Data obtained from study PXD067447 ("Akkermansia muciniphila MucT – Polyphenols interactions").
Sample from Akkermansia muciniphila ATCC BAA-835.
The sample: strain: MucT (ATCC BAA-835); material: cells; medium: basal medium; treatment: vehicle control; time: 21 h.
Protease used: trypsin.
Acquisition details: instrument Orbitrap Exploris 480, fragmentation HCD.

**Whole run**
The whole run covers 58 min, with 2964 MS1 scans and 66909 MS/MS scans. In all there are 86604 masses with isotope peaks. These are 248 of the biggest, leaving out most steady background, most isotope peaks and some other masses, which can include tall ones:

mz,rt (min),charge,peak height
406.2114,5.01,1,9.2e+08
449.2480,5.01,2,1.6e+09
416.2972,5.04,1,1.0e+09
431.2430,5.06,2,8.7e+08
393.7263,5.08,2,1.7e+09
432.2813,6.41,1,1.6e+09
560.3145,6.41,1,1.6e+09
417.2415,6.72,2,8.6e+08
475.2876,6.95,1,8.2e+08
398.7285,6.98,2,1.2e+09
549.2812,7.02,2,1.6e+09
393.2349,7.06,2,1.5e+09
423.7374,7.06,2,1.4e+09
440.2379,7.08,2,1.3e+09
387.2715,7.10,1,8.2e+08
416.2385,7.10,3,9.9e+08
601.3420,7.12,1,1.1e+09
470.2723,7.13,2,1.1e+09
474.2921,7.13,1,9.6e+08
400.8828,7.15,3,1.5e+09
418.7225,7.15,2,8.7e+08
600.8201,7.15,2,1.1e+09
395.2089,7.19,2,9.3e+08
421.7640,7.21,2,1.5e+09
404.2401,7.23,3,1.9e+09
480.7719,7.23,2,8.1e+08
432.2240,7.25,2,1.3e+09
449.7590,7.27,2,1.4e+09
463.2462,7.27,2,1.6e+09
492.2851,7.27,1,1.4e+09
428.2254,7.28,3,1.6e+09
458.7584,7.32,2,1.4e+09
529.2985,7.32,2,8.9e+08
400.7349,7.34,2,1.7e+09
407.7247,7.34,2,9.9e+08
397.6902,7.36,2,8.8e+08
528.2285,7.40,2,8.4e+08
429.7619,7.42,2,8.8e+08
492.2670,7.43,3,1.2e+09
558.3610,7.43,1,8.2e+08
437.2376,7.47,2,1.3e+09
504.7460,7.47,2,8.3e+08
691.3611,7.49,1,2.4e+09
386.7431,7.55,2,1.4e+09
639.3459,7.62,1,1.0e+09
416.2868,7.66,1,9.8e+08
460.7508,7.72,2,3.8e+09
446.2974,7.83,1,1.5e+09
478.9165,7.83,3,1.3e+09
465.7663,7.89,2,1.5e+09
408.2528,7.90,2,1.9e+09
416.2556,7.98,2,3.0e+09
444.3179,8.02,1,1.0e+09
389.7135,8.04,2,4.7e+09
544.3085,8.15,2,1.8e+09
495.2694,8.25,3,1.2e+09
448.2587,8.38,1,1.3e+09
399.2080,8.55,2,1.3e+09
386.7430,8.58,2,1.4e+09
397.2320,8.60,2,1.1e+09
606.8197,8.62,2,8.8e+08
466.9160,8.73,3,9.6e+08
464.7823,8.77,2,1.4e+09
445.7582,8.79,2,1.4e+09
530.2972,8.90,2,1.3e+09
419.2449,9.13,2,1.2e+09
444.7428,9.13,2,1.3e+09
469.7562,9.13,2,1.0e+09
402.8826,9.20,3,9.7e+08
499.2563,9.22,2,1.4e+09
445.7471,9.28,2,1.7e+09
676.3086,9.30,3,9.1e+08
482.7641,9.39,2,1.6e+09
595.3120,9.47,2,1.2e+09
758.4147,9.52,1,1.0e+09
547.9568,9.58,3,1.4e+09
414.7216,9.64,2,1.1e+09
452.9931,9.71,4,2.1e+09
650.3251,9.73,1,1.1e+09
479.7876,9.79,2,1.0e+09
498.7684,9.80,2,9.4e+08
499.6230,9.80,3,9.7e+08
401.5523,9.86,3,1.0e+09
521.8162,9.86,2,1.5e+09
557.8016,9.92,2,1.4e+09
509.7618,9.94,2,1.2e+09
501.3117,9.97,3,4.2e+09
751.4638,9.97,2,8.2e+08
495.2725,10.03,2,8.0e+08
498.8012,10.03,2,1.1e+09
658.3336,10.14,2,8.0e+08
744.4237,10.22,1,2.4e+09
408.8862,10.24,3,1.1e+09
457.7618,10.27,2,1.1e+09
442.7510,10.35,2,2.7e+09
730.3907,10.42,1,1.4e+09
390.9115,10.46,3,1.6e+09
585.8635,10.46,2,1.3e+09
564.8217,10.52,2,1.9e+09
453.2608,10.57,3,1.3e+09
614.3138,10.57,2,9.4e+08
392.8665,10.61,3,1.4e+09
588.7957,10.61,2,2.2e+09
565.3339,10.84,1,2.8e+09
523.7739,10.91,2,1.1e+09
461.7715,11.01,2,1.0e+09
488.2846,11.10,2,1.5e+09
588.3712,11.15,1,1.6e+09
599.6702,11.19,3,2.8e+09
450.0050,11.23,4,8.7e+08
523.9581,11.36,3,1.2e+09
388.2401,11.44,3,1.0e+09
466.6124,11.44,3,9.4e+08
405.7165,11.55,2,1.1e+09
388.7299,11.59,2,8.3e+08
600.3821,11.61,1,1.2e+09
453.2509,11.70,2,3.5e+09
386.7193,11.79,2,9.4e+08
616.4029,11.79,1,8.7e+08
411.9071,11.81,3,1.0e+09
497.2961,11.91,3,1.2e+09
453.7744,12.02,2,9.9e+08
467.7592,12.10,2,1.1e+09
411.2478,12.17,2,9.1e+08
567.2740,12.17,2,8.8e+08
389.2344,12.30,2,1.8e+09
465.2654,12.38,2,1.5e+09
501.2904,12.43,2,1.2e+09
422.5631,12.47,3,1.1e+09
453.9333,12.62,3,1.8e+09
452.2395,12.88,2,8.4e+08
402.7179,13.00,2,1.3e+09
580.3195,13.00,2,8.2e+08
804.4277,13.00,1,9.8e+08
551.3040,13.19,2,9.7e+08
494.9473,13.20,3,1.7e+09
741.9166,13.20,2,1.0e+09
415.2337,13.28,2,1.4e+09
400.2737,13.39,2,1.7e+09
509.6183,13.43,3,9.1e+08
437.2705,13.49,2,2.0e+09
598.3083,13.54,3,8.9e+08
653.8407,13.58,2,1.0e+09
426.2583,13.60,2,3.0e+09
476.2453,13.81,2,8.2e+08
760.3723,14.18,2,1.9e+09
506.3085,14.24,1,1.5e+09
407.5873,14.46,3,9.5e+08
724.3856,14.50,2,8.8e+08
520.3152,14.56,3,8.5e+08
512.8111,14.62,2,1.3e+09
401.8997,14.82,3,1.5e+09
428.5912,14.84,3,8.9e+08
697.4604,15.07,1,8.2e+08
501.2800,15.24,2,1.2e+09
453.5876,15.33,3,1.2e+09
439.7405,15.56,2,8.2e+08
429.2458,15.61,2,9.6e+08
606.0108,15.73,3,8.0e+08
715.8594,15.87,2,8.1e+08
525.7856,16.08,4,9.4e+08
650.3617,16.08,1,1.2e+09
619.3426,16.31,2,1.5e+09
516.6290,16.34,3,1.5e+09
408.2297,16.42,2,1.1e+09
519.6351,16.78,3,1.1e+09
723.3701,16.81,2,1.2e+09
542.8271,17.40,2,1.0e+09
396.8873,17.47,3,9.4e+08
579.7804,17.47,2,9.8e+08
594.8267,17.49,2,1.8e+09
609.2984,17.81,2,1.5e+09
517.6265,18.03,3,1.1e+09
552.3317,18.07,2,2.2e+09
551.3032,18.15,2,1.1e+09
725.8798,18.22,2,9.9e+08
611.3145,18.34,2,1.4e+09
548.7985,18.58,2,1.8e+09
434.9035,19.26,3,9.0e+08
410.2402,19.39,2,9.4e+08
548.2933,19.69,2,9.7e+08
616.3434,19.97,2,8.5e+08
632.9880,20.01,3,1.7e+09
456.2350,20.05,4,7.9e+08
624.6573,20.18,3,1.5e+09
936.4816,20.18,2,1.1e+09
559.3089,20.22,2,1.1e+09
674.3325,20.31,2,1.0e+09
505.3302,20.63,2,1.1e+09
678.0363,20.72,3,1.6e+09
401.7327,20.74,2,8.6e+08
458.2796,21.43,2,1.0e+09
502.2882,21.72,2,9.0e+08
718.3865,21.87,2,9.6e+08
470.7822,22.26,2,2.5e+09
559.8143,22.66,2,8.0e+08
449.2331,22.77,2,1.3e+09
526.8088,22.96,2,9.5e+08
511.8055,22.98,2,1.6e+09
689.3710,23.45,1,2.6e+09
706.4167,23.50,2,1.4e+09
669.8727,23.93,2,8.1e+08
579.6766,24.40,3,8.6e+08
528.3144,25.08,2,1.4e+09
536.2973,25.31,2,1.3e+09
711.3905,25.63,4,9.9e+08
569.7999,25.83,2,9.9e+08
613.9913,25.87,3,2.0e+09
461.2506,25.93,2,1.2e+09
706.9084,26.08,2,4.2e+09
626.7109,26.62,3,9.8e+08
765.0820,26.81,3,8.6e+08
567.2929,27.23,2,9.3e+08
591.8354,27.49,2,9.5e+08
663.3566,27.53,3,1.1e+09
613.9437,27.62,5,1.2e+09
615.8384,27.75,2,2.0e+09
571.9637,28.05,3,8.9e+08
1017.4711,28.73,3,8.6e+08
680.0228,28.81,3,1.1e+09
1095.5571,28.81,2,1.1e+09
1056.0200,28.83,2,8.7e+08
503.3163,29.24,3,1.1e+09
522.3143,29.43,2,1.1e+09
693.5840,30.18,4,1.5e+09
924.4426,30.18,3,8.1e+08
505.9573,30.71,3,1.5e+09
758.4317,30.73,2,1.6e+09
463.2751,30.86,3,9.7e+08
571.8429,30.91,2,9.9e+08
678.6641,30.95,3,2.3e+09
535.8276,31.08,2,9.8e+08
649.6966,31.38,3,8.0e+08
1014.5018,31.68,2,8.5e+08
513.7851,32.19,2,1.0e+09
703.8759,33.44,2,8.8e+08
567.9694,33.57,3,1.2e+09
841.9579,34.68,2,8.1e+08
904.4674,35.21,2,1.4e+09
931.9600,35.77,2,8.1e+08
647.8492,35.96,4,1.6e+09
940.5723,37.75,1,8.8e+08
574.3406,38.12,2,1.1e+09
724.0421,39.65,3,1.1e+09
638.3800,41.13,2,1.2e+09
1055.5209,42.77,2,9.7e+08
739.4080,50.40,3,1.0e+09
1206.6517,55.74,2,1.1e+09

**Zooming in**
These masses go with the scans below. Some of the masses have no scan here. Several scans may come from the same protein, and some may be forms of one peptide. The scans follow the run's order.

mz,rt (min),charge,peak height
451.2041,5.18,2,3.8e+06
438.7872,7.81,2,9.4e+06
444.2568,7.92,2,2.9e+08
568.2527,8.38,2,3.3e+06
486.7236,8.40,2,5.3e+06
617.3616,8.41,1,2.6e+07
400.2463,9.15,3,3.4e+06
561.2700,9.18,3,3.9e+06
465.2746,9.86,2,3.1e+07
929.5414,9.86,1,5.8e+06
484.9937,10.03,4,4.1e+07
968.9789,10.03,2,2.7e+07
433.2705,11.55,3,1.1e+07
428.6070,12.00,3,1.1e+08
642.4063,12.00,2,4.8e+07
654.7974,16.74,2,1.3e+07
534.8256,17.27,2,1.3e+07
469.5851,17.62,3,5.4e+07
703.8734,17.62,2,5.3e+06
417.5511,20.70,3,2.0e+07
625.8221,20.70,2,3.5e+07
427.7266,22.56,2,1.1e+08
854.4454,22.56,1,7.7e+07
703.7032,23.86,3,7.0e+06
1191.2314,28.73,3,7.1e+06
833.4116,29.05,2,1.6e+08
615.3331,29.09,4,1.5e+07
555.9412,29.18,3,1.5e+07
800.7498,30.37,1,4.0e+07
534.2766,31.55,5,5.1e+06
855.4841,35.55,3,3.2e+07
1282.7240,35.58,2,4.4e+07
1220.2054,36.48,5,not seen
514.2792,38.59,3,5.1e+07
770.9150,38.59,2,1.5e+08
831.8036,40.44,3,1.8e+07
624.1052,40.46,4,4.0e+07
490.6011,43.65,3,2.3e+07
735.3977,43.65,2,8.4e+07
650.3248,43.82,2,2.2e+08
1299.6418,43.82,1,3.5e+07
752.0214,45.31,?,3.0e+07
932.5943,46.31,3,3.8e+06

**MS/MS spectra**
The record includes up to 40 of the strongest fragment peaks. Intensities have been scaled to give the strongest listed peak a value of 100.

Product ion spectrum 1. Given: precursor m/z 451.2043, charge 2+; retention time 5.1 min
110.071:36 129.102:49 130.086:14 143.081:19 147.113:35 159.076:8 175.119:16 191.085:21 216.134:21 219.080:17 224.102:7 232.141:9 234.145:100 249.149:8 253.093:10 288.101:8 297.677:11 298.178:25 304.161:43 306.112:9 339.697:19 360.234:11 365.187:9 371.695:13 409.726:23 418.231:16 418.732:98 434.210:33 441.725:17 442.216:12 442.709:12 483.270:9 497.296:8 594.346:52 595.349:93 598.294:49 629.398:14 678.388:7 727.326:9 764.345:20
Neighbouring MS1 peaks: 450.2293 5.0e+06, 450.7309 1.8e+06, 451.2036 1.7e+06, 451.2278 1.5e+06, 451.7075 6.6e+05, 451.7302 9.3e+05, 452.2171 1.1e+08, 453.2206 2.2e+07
Call: HDENSTAK
Probability correct: 60%
Peak labels:
* 110.07 = H immonium
* 129.10 = y1-18
* 130.09 = y1-17
* 147.11 = y1
* 253.09 = b2
* 764.35 = y7

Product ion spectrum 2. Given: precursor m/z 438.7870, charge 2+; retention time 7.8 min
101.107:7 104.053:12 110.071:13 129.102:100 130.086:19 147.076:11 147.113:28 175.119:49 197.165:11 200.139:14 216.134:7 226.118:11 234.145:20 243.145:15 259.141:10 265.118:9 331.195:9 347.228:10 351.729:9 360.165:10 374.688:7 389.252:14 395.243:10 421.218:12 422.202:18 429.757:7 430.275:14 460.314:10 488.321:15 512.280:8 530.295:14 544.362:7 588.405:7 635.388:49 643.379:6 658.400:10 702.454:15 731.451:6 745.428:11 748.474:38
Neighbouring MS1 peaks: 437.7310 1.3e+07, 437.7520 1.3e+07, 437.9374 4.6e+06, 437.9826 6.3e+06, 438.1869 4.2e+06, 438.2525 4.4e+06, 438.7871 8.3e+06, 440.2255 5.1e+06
Call: KLFVNKK
Probability correct: 99%
Peak labels:
* 101.11 = a1
* 129.10 = y1-18
* 130.09 = y1-17
* 147.11 = y1
* 389.25 = b3
* 430.28 = precursor-17^2+
* 488.32 = b4
* 635.39 = y5
* 731.45 = y6-17
* 748.47 = y6

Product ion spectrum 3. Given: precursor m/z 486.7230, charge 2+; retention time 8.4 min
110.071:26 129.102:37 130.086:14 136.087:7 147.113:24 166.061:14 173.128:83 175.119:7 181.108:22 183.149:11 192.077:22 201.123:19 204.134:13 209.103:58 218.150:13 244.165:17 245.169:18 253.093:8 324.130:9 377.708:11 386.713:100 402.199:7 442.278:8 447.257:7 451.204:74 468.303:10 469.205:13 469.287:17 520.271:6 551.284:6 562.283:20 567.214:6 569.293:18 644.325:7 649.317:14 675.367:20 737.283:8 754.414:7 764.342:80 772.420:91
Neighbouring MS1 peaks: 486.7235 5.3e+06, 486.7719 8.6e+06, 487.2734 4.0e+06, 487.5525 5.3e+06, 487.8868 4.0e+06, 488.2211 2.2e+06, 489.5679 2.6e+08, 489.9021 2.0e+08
Call: AHDENSTAK
Probability correct: 99%
Peak labels:
* 110.07 = H immonium
* 129.10 = y1-18
* 130.09 = y1-17
* 147.11 = y1
* 181.11 = a2
* 201.12 = y2-17
* 209.10 = b2
* 218.15 = y2
* 324.13 = b3
* 451.20 = y8^2+
* 520.27 = y5
* 567.21 = b5
* 649.32 = y6
* 737.28 = b7-18
* 764.34 = y7

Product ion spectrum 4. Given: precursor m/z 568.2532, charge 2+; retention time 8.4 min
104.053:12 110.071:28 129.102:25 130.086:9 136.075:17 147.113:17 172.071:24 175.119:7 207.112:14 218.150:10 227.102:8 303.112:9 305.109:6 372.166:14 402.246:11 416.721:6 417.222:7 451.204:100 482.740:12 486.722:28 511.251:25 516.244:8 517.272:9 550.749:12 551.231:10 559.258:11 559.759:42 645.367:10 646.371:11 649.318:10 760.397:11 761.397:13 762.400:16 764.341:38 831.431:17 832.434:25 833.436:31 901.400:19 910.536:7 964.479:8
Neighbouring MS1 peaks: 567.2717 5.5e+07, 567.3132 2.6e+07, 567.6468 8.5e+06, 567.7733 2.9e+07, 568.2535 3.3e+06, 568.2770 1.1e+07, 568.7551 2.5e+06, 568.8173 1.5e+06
Compared with scan 3, this peptide measures about 163.06 Da heavier. The two peak together, so the shorter may have broken off the longer in the ion source. Shared peaks include that scan's y1, y2, y6, y7 and y8^2+. Shifted by that mass: that scan's b2 to 372.17 (b3 here).
Call: YAHDENSTAK
Probability correct: 99%
Peak labels:
* 110.07 = H immonium
* 129.10 = y1-18
* 130.09 = y1-17
* 136.08 = Y immonium
* 147.11 = y1
* 207.11 = a2
* 218.15 = y2
* 372.17 = b3
* 451.20 = y8^2+
* 486.72 = y9^2+
* 649.32 = y6
* 764.34 = y7
* 901.40 = y8

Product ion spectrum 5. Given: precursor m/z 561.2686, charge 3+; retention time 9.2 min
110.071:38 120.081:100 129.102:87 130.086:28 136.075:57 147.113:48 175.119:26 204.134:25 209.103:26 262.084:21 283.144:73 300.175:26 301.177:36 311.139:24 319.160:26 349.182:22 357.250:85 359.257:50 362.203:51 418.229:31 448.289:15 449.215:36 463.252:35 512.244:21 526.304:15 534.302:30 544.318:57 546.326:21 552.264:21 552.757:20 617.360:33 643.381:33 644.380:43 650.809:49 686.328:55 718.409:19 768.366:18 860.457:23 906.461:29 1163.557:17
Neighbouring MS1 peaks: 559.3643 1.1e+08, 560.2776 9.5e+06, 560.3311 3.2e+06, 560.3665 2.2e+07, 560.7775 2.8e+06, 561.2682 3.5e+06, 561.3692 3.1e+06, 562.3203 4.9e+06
Call: FYAHDENSTAKVGDK
Probability correct: 99%
Peak labels:
* 110.07 = H immonium
* 120.08 = F immonium
* 129.10 = y1-18
* 130.09 = y1-17
* 136.08 = Y immonium
* 147.11 = y1
* 209.10 = internal AH
* 283.14 = a2
* 300.18 = y6-18^2+
* 311.14 = b2
* 319.16 = y3
* 418.23 = y4
* 512.24 = y14^3+
* 546.33 = y5
* 617.36 = y6
* 650.81 = y12^2+
* 686.33 = y13^2+
* 718.41 = y7
* 1163.56 = y11

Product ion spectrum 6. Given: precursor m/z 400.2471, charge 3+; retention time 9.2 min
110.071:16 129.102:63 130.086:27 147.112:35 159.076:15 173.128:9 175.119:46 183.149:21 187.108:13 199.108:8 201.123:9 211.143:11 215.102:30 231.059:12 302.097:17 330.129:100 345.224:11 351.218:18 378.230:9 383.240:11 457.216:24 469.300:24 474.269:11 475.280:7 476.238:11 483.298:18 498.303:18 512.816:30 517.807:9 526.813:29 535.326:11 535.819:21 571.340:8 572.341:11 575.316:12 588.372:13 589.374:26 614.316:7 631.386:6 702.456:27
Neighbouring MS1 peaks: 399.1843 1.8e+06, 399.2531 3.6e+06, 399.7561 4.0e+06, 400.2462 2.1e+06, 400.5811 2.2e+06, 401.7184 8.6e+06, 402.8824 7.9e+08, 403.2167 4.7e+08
Call: RIVETRPLSK
Probability correct: 75%
Peak labels:
* 129.10 = y1-18
* 130.09 = y1-17
* 147.11 = y1
* 351.22 = y6^2+
* 378.23 = b6^2+
* 483.30 = b8^2+
* 498.30 = b4
* 512.82 = y9-18^2+
* 517.81 = b9-18^2+
* 526.81 = b9^2+

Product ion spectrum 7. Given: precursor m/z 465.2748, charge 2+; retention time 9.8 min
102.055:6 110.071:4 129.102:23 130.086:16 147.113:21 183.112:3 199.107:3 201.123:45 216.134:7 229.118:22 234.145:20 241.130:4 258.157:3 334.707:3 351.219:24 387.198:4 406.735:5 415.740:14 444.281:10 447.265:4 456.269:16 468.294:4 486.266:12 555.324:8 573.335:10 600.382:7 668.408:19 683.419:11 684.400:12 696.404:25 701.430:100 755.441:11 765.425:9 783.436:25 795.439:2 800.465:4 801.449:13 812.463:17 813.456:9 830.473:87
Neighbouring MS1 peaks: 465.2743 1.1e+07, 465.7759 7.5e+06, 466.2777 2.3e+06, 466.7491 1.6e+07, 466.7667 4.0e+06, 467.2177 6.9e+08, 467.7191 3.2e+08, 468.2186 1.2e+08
Call: VETRPLSK
Probability correct: 99%
Peak labels:
* 102.06 = E immonium
* 129.10 = y1-18
* 130.09 = y1-17
* 147.11 = y1
* 201.12 = a2
* 216.13 = y2-18
* 229.12 = b2
* 234.15 = y2
* 258.16 = internal TR
* 351.22 = y6^2+
* 387.20 = internal ETR
* 406.74 = y7-18^2+
* 415.74 = y7^2+
* 444.28 = y4
* 456.27 = precursor-18^2+
* 468.29 = internal TRPL
* 486.27 = b4
* 600.38 = y5
* 668.41 = a6
* 683.42 = y6-18
* 684.40 = y6-17
* 696.40 = b6
* 701.43 = y6
* 755.44 = a7
* 765.43 = b7-18
* 783.44 = b7
* 812.46 = y7-18
* 830.47 = y7

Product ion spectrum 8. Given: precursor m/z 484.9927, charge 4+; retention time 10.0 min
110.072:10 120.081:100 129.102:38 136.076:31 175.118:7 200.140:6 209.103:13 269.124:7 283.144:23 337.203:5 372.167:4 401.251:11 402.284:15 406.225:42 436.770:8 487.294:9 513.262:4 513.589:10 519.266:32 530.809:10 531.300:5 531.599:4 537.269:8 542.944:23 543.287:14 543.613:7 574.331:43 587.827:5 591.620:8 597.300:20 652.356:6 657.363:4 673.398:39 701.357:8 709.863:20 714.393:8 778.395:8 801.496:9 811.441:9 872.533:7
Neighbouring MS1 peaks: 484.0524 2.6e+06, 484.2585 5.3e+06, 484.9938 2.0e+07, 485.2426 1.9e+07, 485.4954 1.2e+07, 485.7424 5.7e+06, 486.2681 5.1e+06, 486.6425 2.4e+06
Relative to scan 5, the neutral mass is about 255.16 Da heavier. Shifted by that mass, divided by the ion's charge: scan 5's y3 to 574.33 (y5 here), y4 to 673.40 (y6 here), y5 to 801.50 (y7 here), y6 to 872.53 (y8 here), y12^2+ to 778.40 (y14^2+ here).
Call: FYAHDENSTAKVGDKVR
Probability correct: 99%
Peak labels:
* 110.07 = H immonium
* 120.08 = F immonium
* 136.08 = Y immonium
* 175.12 = y1
* 200.14 = internal AK
* 209.10 = internal AH
* 283.14 = a2
* 337.20 = y6^2+
* 372.17 = internal YAH
* 401.25 = y7^2+
* 402.28 = y3
* 436.77 = y8^2+
* 487.29 = y9^2+
* 519.27 = y14^3+
* 530.81 = y10^2+
* 542.94 = y15^3+
* 574.33 = y5
* 587.83 = y11^2+
* 597.30 = y16^3+
* 652.36 = y12^2+
* 673.40 = y6
* 701.36 = y13-17^2+
* 709.86 = y13^2+
* 778.40 = y14^2+
* 801.50 = y7
* 872.53 = y8

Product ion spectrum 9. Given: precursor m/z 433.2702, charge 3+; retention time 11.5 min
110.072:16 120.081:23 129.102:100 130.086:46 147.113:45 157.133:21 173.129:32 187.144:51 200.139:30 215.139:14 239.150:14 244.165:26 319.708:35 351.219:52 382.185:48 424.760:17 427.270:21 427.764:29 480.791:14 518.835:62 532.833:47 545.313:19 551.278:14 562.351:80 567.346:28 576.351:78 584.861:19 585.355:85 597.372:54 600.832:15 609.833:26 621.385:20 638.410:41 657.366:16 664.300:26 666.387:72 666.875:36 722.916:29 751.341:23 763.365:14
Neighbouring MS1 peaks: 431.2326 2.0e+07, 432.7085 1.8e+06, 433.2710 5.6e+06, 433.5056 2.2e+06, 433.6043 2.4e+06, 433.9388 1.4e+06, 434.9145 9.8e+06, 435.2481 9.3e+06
Against scan 7, this peptide measures about 368.25 Da heavier. The peaks in common include scan 7's y1 and y6^2+. Moved by the same mass: scan 7's b2 to 597.37 (b5 here).
Call: VRIVETRPLSK
Probability correct: 90%
Peak labels:
* 120.08 = b2-17^2+
* 129.10 = y1-18
* 130.09 = y1-17
* 147.11 = y1
* 239.15 = b2-17
* 351.22 = y6^2+
* 427.27 = precursor-18^3+
* 427.76 = b7^2+
* 532.83 = b9^2+
* 567.35 = b10-18^2+
* 576.35 = b10^2+
* 597.37 = b5

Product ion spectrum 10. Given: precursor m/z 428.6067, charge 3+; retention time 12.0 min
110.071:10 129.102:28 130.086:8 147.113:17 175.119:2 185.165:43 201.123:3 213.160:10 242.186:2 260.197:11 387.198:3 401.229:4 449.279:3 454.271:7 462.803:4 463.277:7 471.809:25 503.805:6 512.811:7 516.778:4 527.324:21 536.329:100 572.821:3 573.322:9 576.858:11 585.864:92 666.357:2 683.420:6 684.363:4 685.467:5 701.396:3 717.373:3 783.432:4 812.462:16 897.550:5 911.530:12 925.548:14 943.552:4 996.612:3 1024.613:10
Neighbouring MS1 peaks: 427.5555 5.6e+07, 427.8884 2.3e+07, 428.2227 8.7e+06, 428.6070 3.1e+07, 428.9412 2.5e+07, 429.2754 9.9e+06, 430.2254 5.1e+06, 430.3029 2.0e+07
Call: IVETRPLSKLK
Probability correct: 99%
Peak labels:
* 129.10 = y1-18
* 130.09 = y1-17
* 147.11 = y1
* 185.17 = a2
* 201.12 = internal LS
* 213.16 = b2
* 242.19 = y2-18
* 260.20 = y2
* 387.20 = internal ETR
* 462.80 = y8-18^2+
* 471.81 = y8^2+
* 503.81 = b9-18^2+
* 512.81 = b9^2+
* 527.32 = y9-18^2+
* 536.33 = y9^2+
* 576.86 = y10-18^2+
* 585.86 = y10^2+
* 1024.61 = b9

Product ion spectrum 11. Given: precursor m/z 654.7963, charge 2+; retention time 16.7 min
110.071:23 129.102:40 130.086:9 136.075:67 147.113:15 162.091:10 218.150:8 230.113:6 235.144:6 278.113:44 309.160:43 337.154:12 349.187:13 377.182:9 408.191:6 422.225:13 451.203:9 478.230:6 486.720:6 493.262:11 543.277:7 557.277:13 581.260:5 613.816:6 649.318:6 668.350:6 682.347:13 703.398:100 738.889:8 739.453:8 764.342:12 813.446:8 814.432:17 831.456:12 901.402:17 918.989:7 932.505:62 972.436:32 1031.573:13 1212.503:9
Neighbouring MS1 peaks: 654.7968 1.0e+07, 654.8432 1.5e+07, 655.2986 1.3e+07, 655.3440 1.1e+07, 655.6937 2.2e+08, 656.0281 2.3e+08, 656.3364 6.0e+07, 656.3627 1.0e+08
Call: [Delta:H(2)C(2)]-FYAHDENSTAK
Probability correct: 50%
Peak labels:
* 110.07 = H immonium
* 129.10 = y1-18
* 130.09 = y1-17
* 136.08 = Y immonium
* 147.11 = y1
* 218.15 = y2
* 309.16 = a2
* 337.15 = b2
* 408.19 = b3
* 451.20 = y8^2+
* 486.72 = y9^2+
* 649.32 = y6
* 764.34 = y7
* 901.40 = y8
* 972.44 = y9

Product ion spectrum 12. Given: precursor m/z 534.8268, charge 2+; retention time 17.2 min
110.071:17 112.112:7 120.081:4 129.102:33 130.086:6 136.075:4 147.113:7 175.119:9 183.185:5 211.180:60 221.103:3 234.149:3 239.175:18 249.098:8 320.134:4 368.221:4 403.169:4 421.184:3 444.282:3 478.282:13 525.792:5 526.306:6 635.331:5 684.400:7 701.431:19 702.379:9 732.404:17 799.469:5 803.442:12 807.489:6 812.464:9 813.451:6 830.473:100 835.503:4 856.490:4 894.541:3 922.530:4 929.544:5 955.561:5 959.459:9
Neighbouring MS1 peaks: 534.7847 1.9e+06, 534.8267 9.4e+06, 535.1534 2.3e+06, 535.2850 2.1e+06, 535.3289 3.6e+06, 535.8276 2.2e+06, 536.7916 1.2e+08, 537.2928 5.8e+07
Call: none found

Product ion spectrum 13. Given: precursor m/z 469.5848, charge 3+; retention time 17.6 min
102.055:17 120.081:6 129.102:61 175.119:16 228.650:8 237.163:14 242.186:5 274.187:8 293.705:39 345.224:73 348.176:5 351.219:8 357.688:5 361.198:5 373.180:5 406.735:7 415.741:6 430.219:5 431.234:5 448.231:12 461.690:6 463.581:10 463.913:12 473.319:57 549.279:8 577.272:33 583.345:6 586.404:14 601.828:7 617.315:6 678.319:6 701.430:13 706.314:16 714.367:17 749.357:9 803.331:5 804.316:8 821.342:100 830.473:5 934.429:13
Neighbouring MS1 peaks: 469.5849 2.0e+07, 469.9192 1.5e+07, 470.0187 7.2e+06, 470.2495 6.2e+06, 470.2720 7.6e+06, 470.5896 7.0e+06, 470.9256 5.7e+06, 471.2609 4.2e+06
Call: RGFSEEDLKAVR
Probability correct: 99%
Peak labels:
* 102.06 = E immonium
* 120.08 = F immonium
* 175.12 = y1
* 228.65 = y4-17^2+
* 237.16 = y4^2+
* 242.19 = internal LK
* 274.19 = y2
* 293.71 = y5^2+
* 345.22 = y3
* 351.22 = y6^2+
* 361.20 = b3
* 406.74 = y7-18^2+
* 415.74 = y7^2+
* 430.22 = b4-18
* 448.23 = b4
* 463.58 = precursor-18^3+
* 463.91 = precursor-17^3+
* 473.32 = y4
* 549.28 = a5
* 577.27 = b5
* 586.40 = y5
* 678.32 = a6
* 701.43 = y6
* 706.31 = b6
* 803.33 = b7-18
* 804.32 = b7-17
* 821.34 = b7
* 830.47 = y7
* 934.43 = b8
Apparently also in the isolation window: RTDKPNPLLKPWQQR (4+), giving b3 373.18, y3 431.23, y4 617.32, y5 714.37

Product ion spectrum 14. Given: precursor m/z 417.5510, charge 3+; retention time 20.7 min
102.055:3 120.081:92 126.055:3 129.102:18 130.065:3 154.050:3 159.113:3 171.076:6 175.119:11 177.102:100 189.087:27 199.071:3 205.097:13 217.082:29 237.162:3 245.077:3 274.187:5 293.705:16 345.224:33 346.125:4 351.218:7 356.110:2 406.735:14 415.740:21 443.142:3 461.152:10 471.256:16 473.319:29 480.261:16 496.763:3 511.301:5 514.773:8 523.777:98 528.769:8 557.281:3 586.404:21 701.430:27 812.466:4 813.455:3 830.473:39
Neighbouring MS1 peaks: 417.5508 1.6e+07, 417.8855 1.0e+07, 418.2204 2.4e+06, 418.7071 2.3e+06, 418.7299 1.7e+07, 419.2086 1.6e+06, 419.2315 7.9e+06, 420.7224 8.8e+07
Against scan 13, the neutral mass is about 156.10 Da lighter. Recurring here: scan 13's y4, y4^2+, y5, y5^2+, y6, y6^2+, y7 and y7^2+. Moved by the same mass: scan 13's b3 to 205.10 (b2 here).
Call: GFSEEDLKAVR
Probability correct: 99%
Peak labels:
* 102.06 = E immonium
* 120.08 = F immonium
* 175.12 = y1
* 177.10 = a2
* 189.09 = internal SE-28
* 199.07 = internal SE-18
* 205.10 = b2
* 217.08 = internal SE
* 237.16 = y4^2+
* 245.08 = internal ED
* 274.19 = y2
* 293.71 = y5^2+
* 345.22 = y3
* 346.13 = internal SEE
* 351.22 = y6^2+
* 406.74 = y7-18^2+
* 415.74 = y7^2+
* 461.15 = internal SEED
* 471.26 = y8-18^2+
* 473.32 = y4
* 480.26 = y8^2+
* 514.77 = y9-18^2+
* 523.78 = y9^2+
* 586.40 = y5
* 701.43 = y6
* 812.47 = y7-18
* 830.47 = y7

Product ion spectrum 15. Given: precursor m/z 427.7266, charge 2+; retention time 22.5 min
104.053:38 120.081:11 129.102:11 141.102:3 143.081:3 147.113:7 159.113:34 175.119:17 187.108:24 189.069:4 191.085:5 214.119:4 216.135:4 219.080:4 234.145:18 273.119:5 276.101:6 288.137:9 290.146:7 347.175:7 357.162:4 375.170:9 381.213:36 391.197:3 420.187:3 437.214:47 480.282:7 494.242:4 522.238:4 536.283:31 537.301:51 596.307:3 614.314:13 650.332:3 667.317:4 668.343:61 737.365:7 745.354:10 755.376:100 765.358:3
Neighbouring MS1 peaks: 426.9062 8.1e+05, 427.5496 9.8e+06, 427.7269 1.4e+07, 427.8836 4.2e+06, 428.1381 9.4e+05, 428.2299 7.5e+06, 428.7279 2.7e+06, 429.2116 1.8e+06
Call: VSMGVFSK
Probability correct: 99%
Peak labels:
* 104.05 = M immonium
* 120.08 = F immonium
* 129.10 = y1-18
* 147.11 = y1
* 159.11 = a2
* 187.11 = b2
* 189.07 = internal MG
* 191.09 = internal SM-28
* 216.14 = y2-18
* 219.08 = internal SM
* 234.15 = y2
* 276.10 = internal SMG
* 288.14 = internal MGV
* 347.18 = a4
* 357.16 = b4-18
* 375.17 = b4
* 381.21 = y3
* 391.20 = internal GVFS
* 480.28 = y4
* 537.30 = y5
* 650.33 = y6-18
* 668.34 = y6
* 737.37 = y7-18
* 755.38 = y7
Apparently also in the isolation window: KLADEGMVFDR (3+), giving y1 175.12, y2 290.15, y3 437.21, y4 536.28, b6 614.31, b7 745.35

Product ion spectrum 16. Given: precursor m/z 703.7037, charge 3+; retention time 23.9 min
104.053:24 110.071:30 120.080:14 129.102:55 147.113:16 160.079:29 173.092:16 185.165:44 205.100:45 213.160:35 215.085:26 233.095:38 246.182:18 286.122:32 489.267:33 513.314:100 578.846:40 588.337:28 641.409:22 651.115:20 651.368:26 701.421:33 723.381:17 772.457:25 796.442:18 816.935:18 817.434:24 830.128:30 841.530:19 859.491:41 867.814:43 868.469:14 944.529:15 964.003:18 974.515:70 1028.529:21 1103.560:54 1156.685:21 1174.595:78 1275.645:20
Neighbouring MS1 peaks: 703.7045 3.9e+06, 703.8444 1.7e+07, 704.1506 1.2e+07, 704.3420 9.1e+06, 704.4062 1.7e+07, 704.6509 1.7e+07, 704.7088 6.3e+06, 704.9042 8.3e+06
Call: PEIHPTAVVHPAAEIADDVK
Probability correct: 90%
Peak labels:
* 110.07 = H immonium
* 129.10 = y1-18
* 147.11 = y1
* 246.18 = y2
* 816.94 = y16^2+
* 817.43 = b16^2+
* 944.53 = b9
* 1028.53 = y10
Apparently also in the isolation window: MTAEDSALVNEVK (2+), giving b2 233.10, y4 489.27, y5 588.34, y6 701.42, y7 772.46, y8 859.49, y9 974.52, y10 1103.56, y11 1174.60, y12 1275.65

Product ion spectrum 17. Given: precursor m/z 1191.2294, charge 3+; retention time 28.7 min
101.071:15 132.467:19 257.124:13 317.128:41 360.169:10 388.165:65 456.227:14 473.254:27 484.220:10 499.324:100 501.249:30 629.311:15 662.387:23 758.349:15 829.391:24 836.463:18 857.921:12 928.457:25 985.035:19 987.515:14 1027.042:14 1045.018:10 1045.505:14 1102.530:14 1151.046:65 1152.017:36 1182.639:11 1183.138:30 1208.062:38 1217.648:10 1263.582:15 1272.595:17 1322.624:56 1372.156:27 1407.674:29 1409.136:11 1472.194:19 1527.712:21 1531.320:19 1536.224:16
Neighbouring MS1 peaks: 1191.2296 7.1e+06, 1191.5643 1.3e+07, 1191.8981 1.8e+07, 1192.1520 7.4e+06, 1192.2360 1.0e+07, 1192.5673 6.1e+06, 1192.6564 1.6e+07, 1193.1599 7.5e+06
Call: none found

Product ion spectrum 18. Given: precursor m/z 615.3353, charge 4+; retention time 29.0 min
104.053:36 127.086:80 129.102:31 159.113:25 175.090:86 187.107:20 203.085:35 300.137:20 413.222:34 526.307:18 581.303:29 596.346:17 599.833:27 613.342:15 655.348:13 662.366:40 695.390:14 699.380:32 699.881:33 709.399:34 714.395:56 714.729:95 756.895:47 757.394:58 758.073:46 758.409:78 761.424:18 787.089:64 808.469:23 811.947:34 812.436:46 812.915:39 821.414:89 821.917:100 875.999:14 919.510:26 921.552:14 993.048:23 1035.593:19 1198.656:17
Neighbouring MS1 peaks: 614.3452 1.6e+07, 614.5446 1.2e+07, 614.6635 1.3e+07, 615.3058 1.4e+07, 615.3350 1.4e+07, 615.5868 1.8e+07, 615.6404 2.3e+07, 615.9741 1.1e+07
Call: VSMGVFSKTSKDALILDRYATR
Probability correct: 90%
Peak labels:
* 104.05 = M immonium
* 159.11 = a2
* 187.11 = b2
* 300.14 = b3-18
* 596.35 = y10^2+
* 613.34 = y16^3+
* 662.37 = y17^3+
* 695.39 = y18^3+
* 709.40 = y12-17^2+
* 714.40 = y19^3+
* 714.73 = y19^3+ M+1
* 758.07 = y20^3+
* 758.41 = y20^3+ M+1
* 761.42 = y13^2+
* 787.09 = y21^3+
* 811.95 = y14^2+
* 876.00 = y15^2+
* 919.51 = y16^2+
* 993.05 = y17^2+
Apparently also in the isolation window: AMEDAQYNLVKFTSAR (3+), giving b2 203.09, y5 581.30, y7 808.47, y8 921.55, y9 1035.59, y10 1198.66

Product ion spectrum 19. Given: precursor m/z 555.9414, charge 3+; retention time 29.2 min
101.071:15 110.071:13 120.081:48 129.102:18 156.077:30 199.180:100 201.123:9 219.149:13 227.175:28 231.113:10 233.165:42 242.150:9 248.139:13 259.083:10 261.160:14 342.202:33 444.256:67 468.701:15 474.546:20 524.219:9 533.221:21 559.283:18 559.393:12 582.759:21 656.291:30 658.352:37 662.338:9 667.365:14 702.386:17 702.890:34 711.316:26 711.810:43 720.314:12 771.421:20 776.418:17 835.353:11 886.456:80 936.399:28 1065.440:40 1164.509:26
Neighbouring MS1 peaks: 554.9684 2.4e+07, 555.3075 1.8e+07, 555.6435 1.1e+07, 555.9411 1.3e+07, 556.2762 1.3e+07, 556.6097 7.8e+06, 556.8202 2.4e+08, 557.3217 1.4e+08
Call: IIQFVETSERGFCH
Probability correct: 99%
Peak labels:
* 101.07 = Q immonium
* 110.07 = H immonium
* 120.08 = F immonium
* 156.08 = y1
* 199.18 = a2
* 227.18 = b2
* 242.15 = internal IQ
* 259.08 = y2
* 468.70 = y8^2+
* 524.22 = y9-18^2+
* 533.22 = y9^2+
* 582.76 = y10^2+
* 656.29 = y11^2+
* 711.32 = y12-18^2+
* 711.81 = y12-17^2+
* 720.31 = y12^2+
* 835.35 = y7
* 936.40 = y8
* 1065.44 = y9
* 1164.51 = y10
Apparently also in the isolation window: LLDIVDPTAR (2+), giving b3 342.20, y4 444.26, y5 559.28, y6 658.35, y8 886.46

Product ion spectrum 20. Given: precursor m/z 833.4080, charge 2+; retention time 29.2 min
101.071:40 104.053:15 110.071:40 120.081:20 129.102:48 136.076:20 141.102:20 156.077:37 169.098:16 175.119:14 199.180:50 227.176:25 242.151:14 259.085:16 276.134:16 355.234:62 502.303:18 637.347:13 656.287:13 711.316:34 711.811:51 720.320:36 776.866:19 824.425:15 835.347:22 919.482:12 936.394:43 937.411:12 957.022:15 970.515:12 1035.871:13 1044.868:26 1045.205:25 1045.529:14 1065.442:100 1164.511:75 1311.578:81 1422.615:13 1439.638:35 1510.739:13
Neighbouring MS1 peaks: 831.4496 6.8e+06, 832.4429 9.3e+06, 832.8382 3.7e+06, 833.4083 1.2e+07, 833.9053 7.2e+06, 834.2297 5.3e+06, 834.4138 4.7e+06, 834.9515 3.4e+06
The same neutral mass as scan 19, in a different charge state and at about the same time. The peaks in common include scan 19's y1, y2, y7, y8, y9, y10, y11^2+ and y12^2+.
Call: IIQFVETSERGFCH
Probability correct: 99%
Peak labels:
* 101.07 = Q immonium
* 110.07 = H immonium
* 120.08 = F immonium
* 156.08 = y1
* 199.18 = a2
* 227.18 = b2
* 242.15 = internal IQ
* 259.09 = y2
* 276.13 = internal QF
* 355.23 = b3
* 502.30 = b4
* 656.29 = y11^2+
* 711.32 = y12-18^2+
* 711.81 = y12-17^2+
* 720.32 = y12^2+
* 776.87 = y13^2+
* 835.35 = y7
* 936.39 = y8
* 1065.44 = y9
* 1164.51 = y10
* 1311.58 = y11
* 1422.62 = y12-17
* 1439.64 = y12
* 1510.74 = b13

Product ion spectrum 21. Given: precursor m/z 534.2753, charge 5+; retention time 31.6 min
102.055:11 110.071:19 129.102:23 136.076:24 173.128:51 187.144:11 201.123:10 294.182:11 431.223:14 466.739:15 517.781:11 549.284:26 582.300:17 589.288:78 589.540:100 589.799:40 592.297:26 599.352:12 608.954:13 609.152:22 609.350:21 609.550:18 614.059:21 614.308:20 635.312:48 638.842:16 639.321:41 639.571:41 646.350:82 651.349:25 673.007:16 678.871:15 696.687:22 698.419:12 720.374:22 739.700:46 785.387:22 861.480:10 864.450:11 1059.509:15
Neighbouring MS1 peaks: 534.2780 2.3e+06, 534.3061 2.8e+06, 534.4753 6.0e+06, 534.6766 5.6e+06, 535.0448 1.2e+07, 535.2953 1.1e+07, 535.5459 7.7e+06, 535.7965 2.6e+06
Call: LTVHEALEELRHSGYAENACLRR
Probability correct: 90%
Peak labels:
* 102.06 = E immonium
* 110.07 = H immonium
* 136.08 = Y immonium
* 187.14 = a2
* 431.22 = y7^2+
* 466.74 = y8^2+
* 549.28 = y14^3+
* 592.30 = y15^3+
* 635.31 = y16^3+
* 646.35 = b11^2+
* 651.35 = b6
* 673.01 = y17^3+
* 696.69 = y18^3+
* 739.70 = y19^3+
* 785.39 = y20^3+
Apparently also in the isolation window: SIERLVYLEGIEKSPEFK (4+), giving b2 201.12, y2 294.18, b5 599.35, b6 698.42, b7 861.48, y7 864.45

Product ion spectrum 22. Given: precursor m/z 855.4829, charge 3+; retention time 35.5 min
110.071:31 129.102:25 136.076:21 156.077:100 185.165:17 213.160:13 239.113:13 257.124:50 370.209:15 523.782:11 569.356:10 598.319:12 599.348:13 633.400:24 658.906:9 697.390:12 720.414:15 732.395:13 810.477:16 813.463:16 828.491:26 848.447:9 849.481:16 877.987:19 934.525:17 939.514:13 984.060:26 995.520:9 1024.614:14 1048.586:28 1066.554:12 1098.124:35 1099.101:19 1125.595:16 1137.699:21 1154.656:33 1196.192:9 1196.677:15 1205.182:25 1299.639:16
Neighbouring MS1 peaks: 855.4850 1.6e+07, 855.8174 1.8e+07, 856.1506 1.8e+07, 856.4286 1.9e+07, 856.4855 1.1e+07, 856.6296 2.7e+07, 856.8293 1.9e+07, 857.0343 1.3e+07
Call: IVETRPLSKLKC[Propionamide]WELVEVLTH
Probability correct: 90%
Peak labels:
* 110.07 = H immonium
* 156.08 = y1
* 185.17 = a2
* 213.16 = b2
* 239.11 = y2-18
* 257.12 = y2
* 370.21 = y3
* 569.36 = b10^2+
* 598.32 = y5
* 599.35 = b5
* 633.40 = b11^2+
* 697.39 = y6
* 810.48 = y7
* 813.46 = b13^2+
* 849.48 = precursor-18^3+
* 877.99 = b14^2+
* 934.53 = b15^2+
* 939.51 = y8
* 984.06 = b16^2+
* 1024.61 = b9
* 1048.59 = b17^2+
* 1098.12 = b18^2+
* 1125.60 = y9
* 1137.70 = b10
* 1154.66 = b19^2+
* 1196.68 = b20-17^2+
* 1205.18 = b20^2+
* 1299.64 = y10

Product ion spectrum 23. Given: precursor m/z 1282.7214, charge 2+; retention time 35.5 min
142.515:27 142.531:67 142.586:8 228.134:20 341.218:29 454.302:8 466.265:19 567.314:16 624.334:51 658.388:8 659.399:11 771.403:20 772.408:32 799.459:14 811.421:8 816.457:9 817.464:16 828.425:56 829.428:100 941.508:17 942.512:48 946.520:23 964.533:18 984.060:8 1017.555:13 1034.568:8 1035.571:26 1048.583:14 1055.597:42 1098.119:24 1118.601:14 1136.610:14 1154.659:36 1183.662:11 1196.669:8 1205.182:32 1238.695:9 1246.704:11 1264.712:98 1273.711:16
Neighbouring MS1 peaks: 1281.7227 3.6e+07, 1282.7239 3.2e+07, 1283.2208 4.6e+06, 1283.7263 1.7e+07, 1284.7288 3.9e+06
Call: IVETRPLSKLKC[Propionamide]WELVEVLTH
Probability correct: 35%
Peak labels:
* 984.06 = b16^2+
* 1048.58 = b17^2+
* 1098.12 = b18^2+
* 1154.66 = b19^2+
* 1196.67 = b20-17^2+
* 1205.18 = b20^2+
* 1273.71 = precursor-18^2+

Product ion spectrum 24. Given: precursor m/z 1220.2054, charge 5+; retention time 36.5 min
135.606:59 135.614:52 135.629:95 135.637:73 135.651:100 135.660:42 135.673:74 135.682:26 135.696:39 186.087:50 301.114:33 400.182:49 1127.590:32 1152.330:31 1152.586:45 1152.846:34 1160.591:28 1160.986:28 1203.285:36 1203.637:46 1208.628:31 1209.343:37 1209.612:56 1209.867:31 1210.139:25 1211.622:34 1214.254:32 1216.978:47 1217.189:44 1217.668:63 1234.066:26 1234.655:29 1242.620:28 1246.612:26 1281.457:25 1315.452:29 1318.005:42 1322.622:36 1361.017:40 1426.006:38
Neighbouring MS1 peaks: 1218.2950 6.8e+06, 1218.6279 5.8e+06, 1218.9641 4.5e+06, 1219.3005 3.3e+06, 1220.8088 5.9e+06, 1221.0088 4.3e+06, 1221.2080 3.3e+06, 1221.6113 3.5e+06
Call: unassigned

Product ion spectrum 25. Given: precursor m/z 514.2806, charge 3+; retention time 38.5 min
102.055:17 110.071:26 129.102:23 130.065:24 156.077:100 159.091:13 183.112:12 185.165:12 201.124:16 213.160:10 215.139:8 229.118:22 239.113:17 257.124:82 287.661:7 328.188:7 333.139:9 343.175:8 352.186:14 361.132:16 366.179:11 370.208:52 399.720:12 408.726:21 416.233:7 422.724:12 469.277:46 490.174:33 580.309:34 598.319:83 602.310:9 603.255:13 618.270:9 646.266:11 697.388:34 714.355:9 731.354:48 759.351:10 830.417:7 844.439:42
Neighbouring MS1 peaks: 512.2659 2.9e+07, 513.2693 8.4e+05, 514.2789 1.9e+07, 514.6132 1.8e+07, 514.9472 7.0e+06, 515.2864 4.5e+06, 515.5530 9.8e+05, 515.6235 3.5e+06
Relative to scan 22, this peptide measures about 1023.61 Da lighter. The peaks in common include that scan's y1, y2, y3, y5 and y6. Shifted by that mass, divided by the ion's charge: scan 22's b14^2+ to 366.18 (b5^2+ here), b15^2+ to 422.72 (b6^2+ here).
Call: LKC[Propionamide]WELVEVLTH
Probability correct: 75%
Peak labels:
* 102.06 = E immonium
* 110.07 = H immonium
* 156.08 = y1
* 159.09 = W immonium
* 185.17 = internal LV-28
* 201.12 = internal VE-28
* 213.16 = internal LV
* 215.14 = internal LT
* 229.12 = internal VE
* 239.11 = y2-18
* 257.12 = y2
* 328.19 = internal VEV
* 333.14 = internal C[Propionamide]W-28
* 361.13 = internal C[Propionamide]W
* 366.18 = b5^2+
* 370.21 = y3
* 416.23 = b3
* 422.72 = b6^2+
* 469.28 = y4
* 490.17 = internal C[Propionamide]WE
* 580.31 = y5-18
* 598.32 = y5
* 602.31 = b4
* 603.26 = internal C[Propionamide]WEL
* 618.27 = internal KC[Propionamide]WE
* 697.39 = y6
* 731.35 = b5
* 844.44 = b6

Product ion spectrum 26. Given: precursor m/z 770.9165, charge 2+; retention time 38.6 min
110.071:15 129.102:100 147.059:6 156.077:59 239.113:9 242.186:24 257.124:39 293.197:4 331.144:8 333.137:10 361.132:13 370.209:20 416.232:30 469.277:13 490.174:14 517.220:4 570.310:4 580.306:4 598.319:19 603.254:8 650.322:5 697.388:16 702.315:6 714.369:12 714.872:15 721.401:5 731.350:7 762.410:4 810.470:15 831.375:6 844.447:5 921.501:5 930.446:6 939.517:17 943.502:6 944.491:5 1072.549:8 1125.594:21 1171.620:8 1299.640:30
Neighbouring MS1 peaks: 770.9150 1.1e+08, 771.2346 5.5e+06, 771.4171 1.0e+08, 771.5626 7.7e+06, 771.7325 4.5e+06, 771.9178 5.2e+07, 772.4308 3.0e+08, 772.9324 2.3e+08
Relative to scan 22, this peptide measures about 1023.61 Da lighter. The peaks in common include that scan's y2, y3, y5, y6, y7, y8, y9 and y10.
Call: LKC[Propionamide]WELVEVLTH
Probability correct: 90%
Peak labels:
* 110.07 = H immonium
* 156.08 = y1
* 239.11 = y2-18
* 242.19 = b2
* 257.12 = y2
* 333.14 = internal C[Propionamide]W-28
* 361.13 = internal C[Propionamide]W
* 370.21 = y3
* 416.23 = b3
* 469.28 = y4
* 490.17 = internal C[Propionamide]WE
* 580.31 = y5-18
* 598.32 = y5
* 650.32 = y10^2+
* 697.39 = y6
* 714.37 = y11^2+
* 714.87 = y11^2+ M+1
* 731.35 = b5
* 810.47 = y7
* 921.50 = y8-18
* 939.52 = y8
* 943.50 = b7
* 1072.55 = b8
* 1125.59 = y9
* 1171.62 = b9
* 1299.64 = y10

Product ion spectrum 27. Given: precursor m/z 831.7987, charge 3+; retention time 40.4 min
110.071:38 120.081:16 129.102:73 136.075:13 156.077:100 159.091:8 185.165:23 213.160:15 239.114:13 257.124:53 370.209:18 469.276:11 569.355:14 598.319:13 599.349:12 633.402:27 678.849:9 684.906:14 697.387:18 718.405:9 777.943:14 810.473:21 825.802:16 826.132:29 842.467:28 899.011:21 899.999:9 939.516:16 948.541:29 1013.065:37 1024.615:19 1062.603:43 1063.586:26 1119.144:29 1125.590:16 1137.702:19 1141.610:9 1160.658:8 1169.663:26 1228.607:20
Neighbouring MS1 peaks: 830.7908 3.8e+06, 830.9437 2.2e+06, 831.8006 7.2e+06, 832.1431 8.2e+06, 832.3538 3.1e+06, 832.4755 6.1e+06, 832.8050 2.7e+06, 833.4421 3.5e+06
Relative to scan 22, this peptide measures about 71.05 Da lighter. Shared peaks include that scan's y1, y2, y3, y5, y6, y7, y8 and y9. Shifted by that mass, divided by the ion's charge: that scan's b13^2+ to 777.94, b14^2+ to 842.47, b15^2+ to 899.01, b16^2+ to 948.54, b17^2+ to 1013.07.
Call: IVETRPLSKLKCWELVEVLTH
Probability correct: 99%
Peak labels:
* 110.07 = H immonium
* 156.08 = y1
* 159.09 = W immonium
* 185.17 = a2
* 213.16 = b2
* 239.11 = y2-18
* 257.12 = y2
* 370.21 = y3
* 469.28 = y4
* 569.36 = b10^2+
* 598.32 = y5
* 599.35 = b5
* 633.40 = b11^2+
* 678.85 = y11^2+
* 684.91 = b12^2+
* 697.39 = y6
* 777.94 = b13^2+
* 810.47 = y7
* 825.80 = precursor-18^3+
* 826.13 = precursor-17^3+
* 842.47 = b14^2+
* 899.01 = b15^2+
* 939.52 = y8
* 948.54 = b16^2+
* 1013.07 = b17^2+
* 1024.62 = b9
* 1062.60 = b18^2+
* 1119.14 = b19^2+
* 1125.59 = y9
* 1137.70 = b10
* 1160.66 = b20-18^2+
* 1169.66 = b20^2+
* 1228.61 = y10

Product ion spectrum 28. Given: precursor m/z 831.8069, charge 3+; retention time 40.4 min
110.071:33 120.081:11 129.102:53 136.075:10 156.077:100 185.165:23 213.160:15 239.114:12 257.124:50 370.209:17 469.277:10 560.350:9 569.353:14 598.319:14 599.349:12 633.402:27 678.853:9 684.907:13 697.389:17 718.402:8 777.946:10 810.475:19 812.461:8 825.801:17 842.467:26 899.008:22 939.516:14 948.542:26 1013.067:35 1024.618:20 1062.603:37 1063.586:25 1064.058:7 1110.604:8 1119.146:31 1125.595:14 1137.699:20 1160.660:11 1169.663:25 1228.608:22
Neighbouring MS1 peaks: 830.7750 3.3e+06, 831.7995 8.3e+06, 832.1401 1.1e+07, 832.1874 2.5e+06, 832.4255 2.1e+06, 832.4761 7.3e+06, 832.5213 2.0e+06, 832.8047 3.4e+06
Same precursor as scan 27 and at about the same time. Shared peaks include that scan's y4, y5, y6, y7, y8, y9, y10 and y11^2+.
Call: IVETRPLSKLKCWELVEVLTH
Probability correct: 90%
Peak labels:
* 110.07 = H immonium
* 156.08 = y1
* 185.17 = a2
* 213.16 = b2
* 239.11 = y2-18
* 257.12 = y2
* 370.21 = y3
* 469.28 = y4
* 560.35 = b10-18^2+
* 569.35 = b10^2+
* 598.32 = y5
* 599.35 = b5
* 633.40 = b11^2+
* 678.85 = y11^2+
* 684.91 = b12^2+
* 697.39 = y6
* 777.95 = b13^2+
* 810.48 = y7
* 825.80 = precursor-18^3+
* 842.47 = b14^2+
* 899.01 = b15^2+
* 939.52 = y8
* 948.54 = b16^2+
* 1013.07 = b17^2+
* 1024.62 = b9
* 1062.60 = b18^2+
* 1119.15 = b19^2+
* 1125.60 = y9
* 1137.70 = b10
* 1160.66 = b20-18^2+
* 1169.66 = b20^2+
* 1228.61 = y10

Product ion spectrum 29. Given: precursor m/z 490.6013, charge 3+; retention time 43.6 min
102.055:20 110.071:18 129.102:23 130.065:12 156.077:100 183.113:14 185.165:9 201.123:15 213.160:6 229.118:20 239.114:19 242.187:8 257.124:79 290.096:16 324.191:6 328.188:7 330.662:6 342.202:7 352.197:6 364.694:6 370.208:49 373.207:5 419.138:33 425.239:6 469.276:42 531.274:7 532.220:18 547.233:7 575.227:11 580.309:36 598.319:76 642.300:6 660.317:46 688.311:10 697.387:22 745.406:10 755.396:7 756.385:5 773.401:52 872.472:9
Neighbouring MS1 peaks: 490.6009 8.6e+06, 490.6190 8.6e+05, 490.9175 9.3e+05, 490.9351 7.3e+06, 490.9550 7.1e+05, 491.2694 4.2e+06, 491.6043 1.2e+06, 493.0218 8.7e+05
Compared with scan 26, the neutral mass is about 71.04 Da lighter. Shared peaks include scan 26's b2, y1, y2, y3, y4, y5 and y6. Moved by the same mass: that scan's b5 to 660.32, b7 to 872.47.
Call: LKCWELVEVLTH
Probability correct: 99%
Peak labels:
* 102.06 = E immonium
* 110.07 = H immonium
* 156.08 = y1
* 185.17 = internal LV-28
* 201.12 = internal VE-28
* 213.16 = internal LV
* 229.12 = internal VE
* 239.11 = y2-18
* 242.19 = b2
* 257.12 = y2
* 290.10 = internal CW
* 324.19 = internal ELV-18
* 328.19 = internal VEV
* 330.66 = b5^2+
* 342.20 = internal ELV
* 352.20 = y3-18
* 370.21 = y3
* 419.14 = internal CWE
* 469.28 = y4
* 531.27 = b4
* 532.22 = internal CWEL
* 547.23 = internal KCWE
* 580.31 = y5-18
* 598.32 = y5
* 642.30 = b5-18
* 660.32 = b5
* 697.39 = y6
* 745.41 = a6
* 755.40 = b6-18
* 773.40 = b6
* 872.47 = b7

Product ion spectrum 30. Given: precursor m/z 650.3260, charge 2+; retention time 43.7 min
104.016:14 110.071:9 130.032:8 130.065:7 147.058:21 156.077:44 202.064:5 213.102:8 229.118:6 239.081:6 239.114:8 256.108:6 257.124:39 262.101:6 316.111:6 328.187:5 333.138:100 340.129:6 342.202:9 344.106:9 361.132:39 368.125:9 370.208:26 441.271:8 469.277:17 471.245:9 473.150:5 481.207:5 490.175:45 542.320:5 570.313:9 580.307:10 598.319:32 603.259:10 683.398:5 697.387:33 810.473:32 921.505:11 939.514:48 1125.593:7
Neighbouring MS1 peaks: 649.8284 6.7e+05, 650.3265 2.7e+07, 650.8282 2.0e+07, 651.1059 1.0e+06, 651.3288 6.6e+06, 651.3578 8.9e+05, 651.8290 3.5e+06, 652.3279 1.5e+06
Compared with scan 26, this peptide measures about 241.18 Da lighter. Shared peaks include scan 26's y2, y3, y4, y5, y6, y7, y8 and y9. Shifted by that mass: scan 26's b5 to 490.18 (b3 here).
Call: C[Propionamide]WELVEVLTH
Probability correct: 90%
Peak labels:
* 110.07 = H immonium
* 147.06 = a1
* 156.08 = y1
* 229.12 = internal VE
* 239.11 = y2-18
* 257.12 = y2
* 328.19 = internal VEV
* 333.14 = a2
* 342.20 = internal ELV
* 361.13 = b2
* 370.21 = y3
* 441.27 = internal LVEV
* 469.28 = y4
* 471.25 = internal ELVE
* 490.18 = b3
* 580.31 = y5-18
* 598.32 = y5
* 603.26 = b4
* 697.39 = y6
* 810.47 = y7
* 921.51 = y8-18
* 939.51 = y8
* 1125.59 = y9

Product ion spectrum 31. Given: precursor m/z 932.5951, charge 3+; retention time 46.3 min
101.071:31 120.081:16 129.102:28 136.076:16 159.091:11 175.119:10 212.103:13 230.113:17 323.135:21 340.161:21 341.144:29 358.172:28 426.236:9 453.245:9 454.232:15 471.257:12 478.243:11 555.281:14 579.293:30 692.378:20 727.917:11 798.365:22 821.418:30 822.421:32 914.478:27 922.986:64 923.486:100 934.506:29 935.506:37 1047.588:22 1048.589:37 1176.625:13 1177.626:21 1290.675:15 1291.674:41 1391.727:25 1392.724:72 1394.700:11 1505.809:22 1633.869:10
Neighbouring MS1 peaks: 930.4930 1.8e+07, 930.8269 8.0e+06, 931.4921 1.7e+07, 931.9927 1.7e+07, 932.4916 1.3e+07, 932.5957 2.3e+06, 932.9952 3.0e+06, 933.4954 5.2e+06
Call: no peptide assigned
Some peaks fit a peptide that may have been co-isolated: QTQITNELLEITTAMR (2+), giving y1 175.12, b2 230.11, b3 358.17, b4 471.26, y4 478.24, y5 579.29, y6 692.38, y7 821.42, y8 934.51, y9 1047.59, y10 1176.63, y11 1290.68, y12 1391.73

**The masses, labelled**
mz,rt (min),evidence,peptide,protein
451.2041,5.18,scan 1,HDENSTAK (uncertain),"rpsQ, if the peptide is right"
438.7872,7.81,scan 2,KLFVNKK,lpxA
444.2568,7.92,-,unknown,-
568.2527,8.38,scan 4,YAHDENSTAK,rpsQ
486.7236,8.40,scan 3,AHDENSTAK,rpsQ
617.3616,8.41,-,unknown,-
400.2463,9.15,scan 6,RIVETRPLSK (uncertain),"rpsQ, if the peptide is right"
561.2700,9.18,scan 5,FYAHDENSTAKVGDK,rpsQ
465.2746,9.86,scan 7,VETRPLSK,rpsQ
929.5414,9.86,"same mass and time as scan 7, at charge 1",VETRPLSK,rpsQ
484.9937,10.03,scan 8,FYAHDENSTAKVGDKVR,rpsQ
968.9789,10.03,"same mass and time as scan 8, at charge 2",FYAHDENSTAKVGDKVR,rpsQ
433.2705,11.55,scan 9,VRIVETRPLSK,rpsQ
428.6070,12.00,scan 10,IVETRPLSKLK,rpsQ
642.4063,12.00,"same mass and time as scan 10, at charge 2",IVETRPLSKLK,rpsQ
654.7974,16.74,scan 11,[Delta:H(2)C(2)]-FYAHDENSTAK (only a guess),"rpsQ, if the peptide is right"
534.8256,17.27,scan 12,unknown,-
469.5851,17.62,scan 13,RGFSEEDLKAVR,lpxA
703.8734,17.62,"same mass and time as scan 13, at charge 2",RGFSEEDLKAVR,lpxA
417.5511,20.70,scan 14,GFSEEDLKAVR,lpxA
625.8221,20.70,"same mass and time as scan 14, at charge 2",GFSEEDLKAVR,lpxA
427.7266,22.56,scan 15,VSMGVFSK,Cell division protein FtsA (A0AAX0WL85)
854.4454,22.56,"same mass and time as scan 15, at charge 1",VSMGVFSK,Cell division protein FtsA (A0AAX0WL85)
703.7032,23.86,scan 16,PEIHPTAVVHPAAEIADDVK,lpxA
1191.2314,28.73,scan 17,unknown,-
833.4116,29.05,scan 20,IIQFVETSERGFCH,lpxA
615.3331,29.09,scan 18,VSMGVFSKTSKDALILDRYATR,Cell division protein FtsA (A0AAX0WL85)
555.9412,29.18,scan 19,IIQFVETSERGFCH,lpxA
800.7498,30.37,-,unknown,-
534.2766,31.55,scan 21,LTVHEALEELRHSGYAENACLRR,lpxA
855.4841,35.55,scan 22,IVETRPLSKLKC[Propionamide]WELVEVLTH,rpsQ
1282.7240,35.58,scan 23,IVETRPLSKLKC[Propionamide]WELVEVLTH (only a guess),"rpsQ, if the peptide is right"
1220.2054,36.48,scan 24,unknown,-
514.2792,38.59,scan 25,LKC[Propionamide]WELVEVLTH (uncertain),"rpsQ, if the peptide is right"
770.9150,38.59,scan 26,LKC[Propionamide]WELVEVLTH,rpsQ
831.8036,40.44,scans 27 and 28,IVETRPLSKLKCWELVEVLTH,rpsQ
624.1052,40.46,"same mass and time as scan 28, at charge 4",IVETRPLSKLKCWELVEVLTH,rpsQ
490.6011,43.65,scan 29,LKCWELVEVLTH,rpsQ
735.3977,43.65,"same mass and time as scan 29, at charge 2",LKCWELVEVLTH,rpsQ
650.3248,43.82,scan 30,C[Propionamide]WELVEVLTH,rpsQ
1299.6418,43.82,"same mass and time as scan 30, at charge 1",C[Propionamide]WELVEVLTH,rpsQ
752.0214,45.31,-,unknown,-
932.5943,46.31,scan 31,unknown,-

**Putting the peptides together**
- Scans 2, 13, 14, 16, 19, 20 and 21: 6 peptides of Acyl-[acyl-carrier-protein]--UDP-N-acetylglucosamine O-acyltransferase (lpxA, B2ULY0). These scans cover residues 2-21, 200-211 and 216-259 of its 259 residues.
- Scans 3, 4, 5, 7, 8, 9, 10, 22, 26, 27, 28, 29 and 30: 10 peptides of Small ribosomal subunit protein uS17 (rpsQ, B2UMT0). These scans cover residues 53-90 of its 90 residues. Scans 1, 6, 11, 23 and 25 may belong here too.
- Scans 15 and 18: 2 peptides of Cell division protein FtsA (CXT95_03045, A0AAX0WL85). These scans cover residues 17-38 of its 612 residues.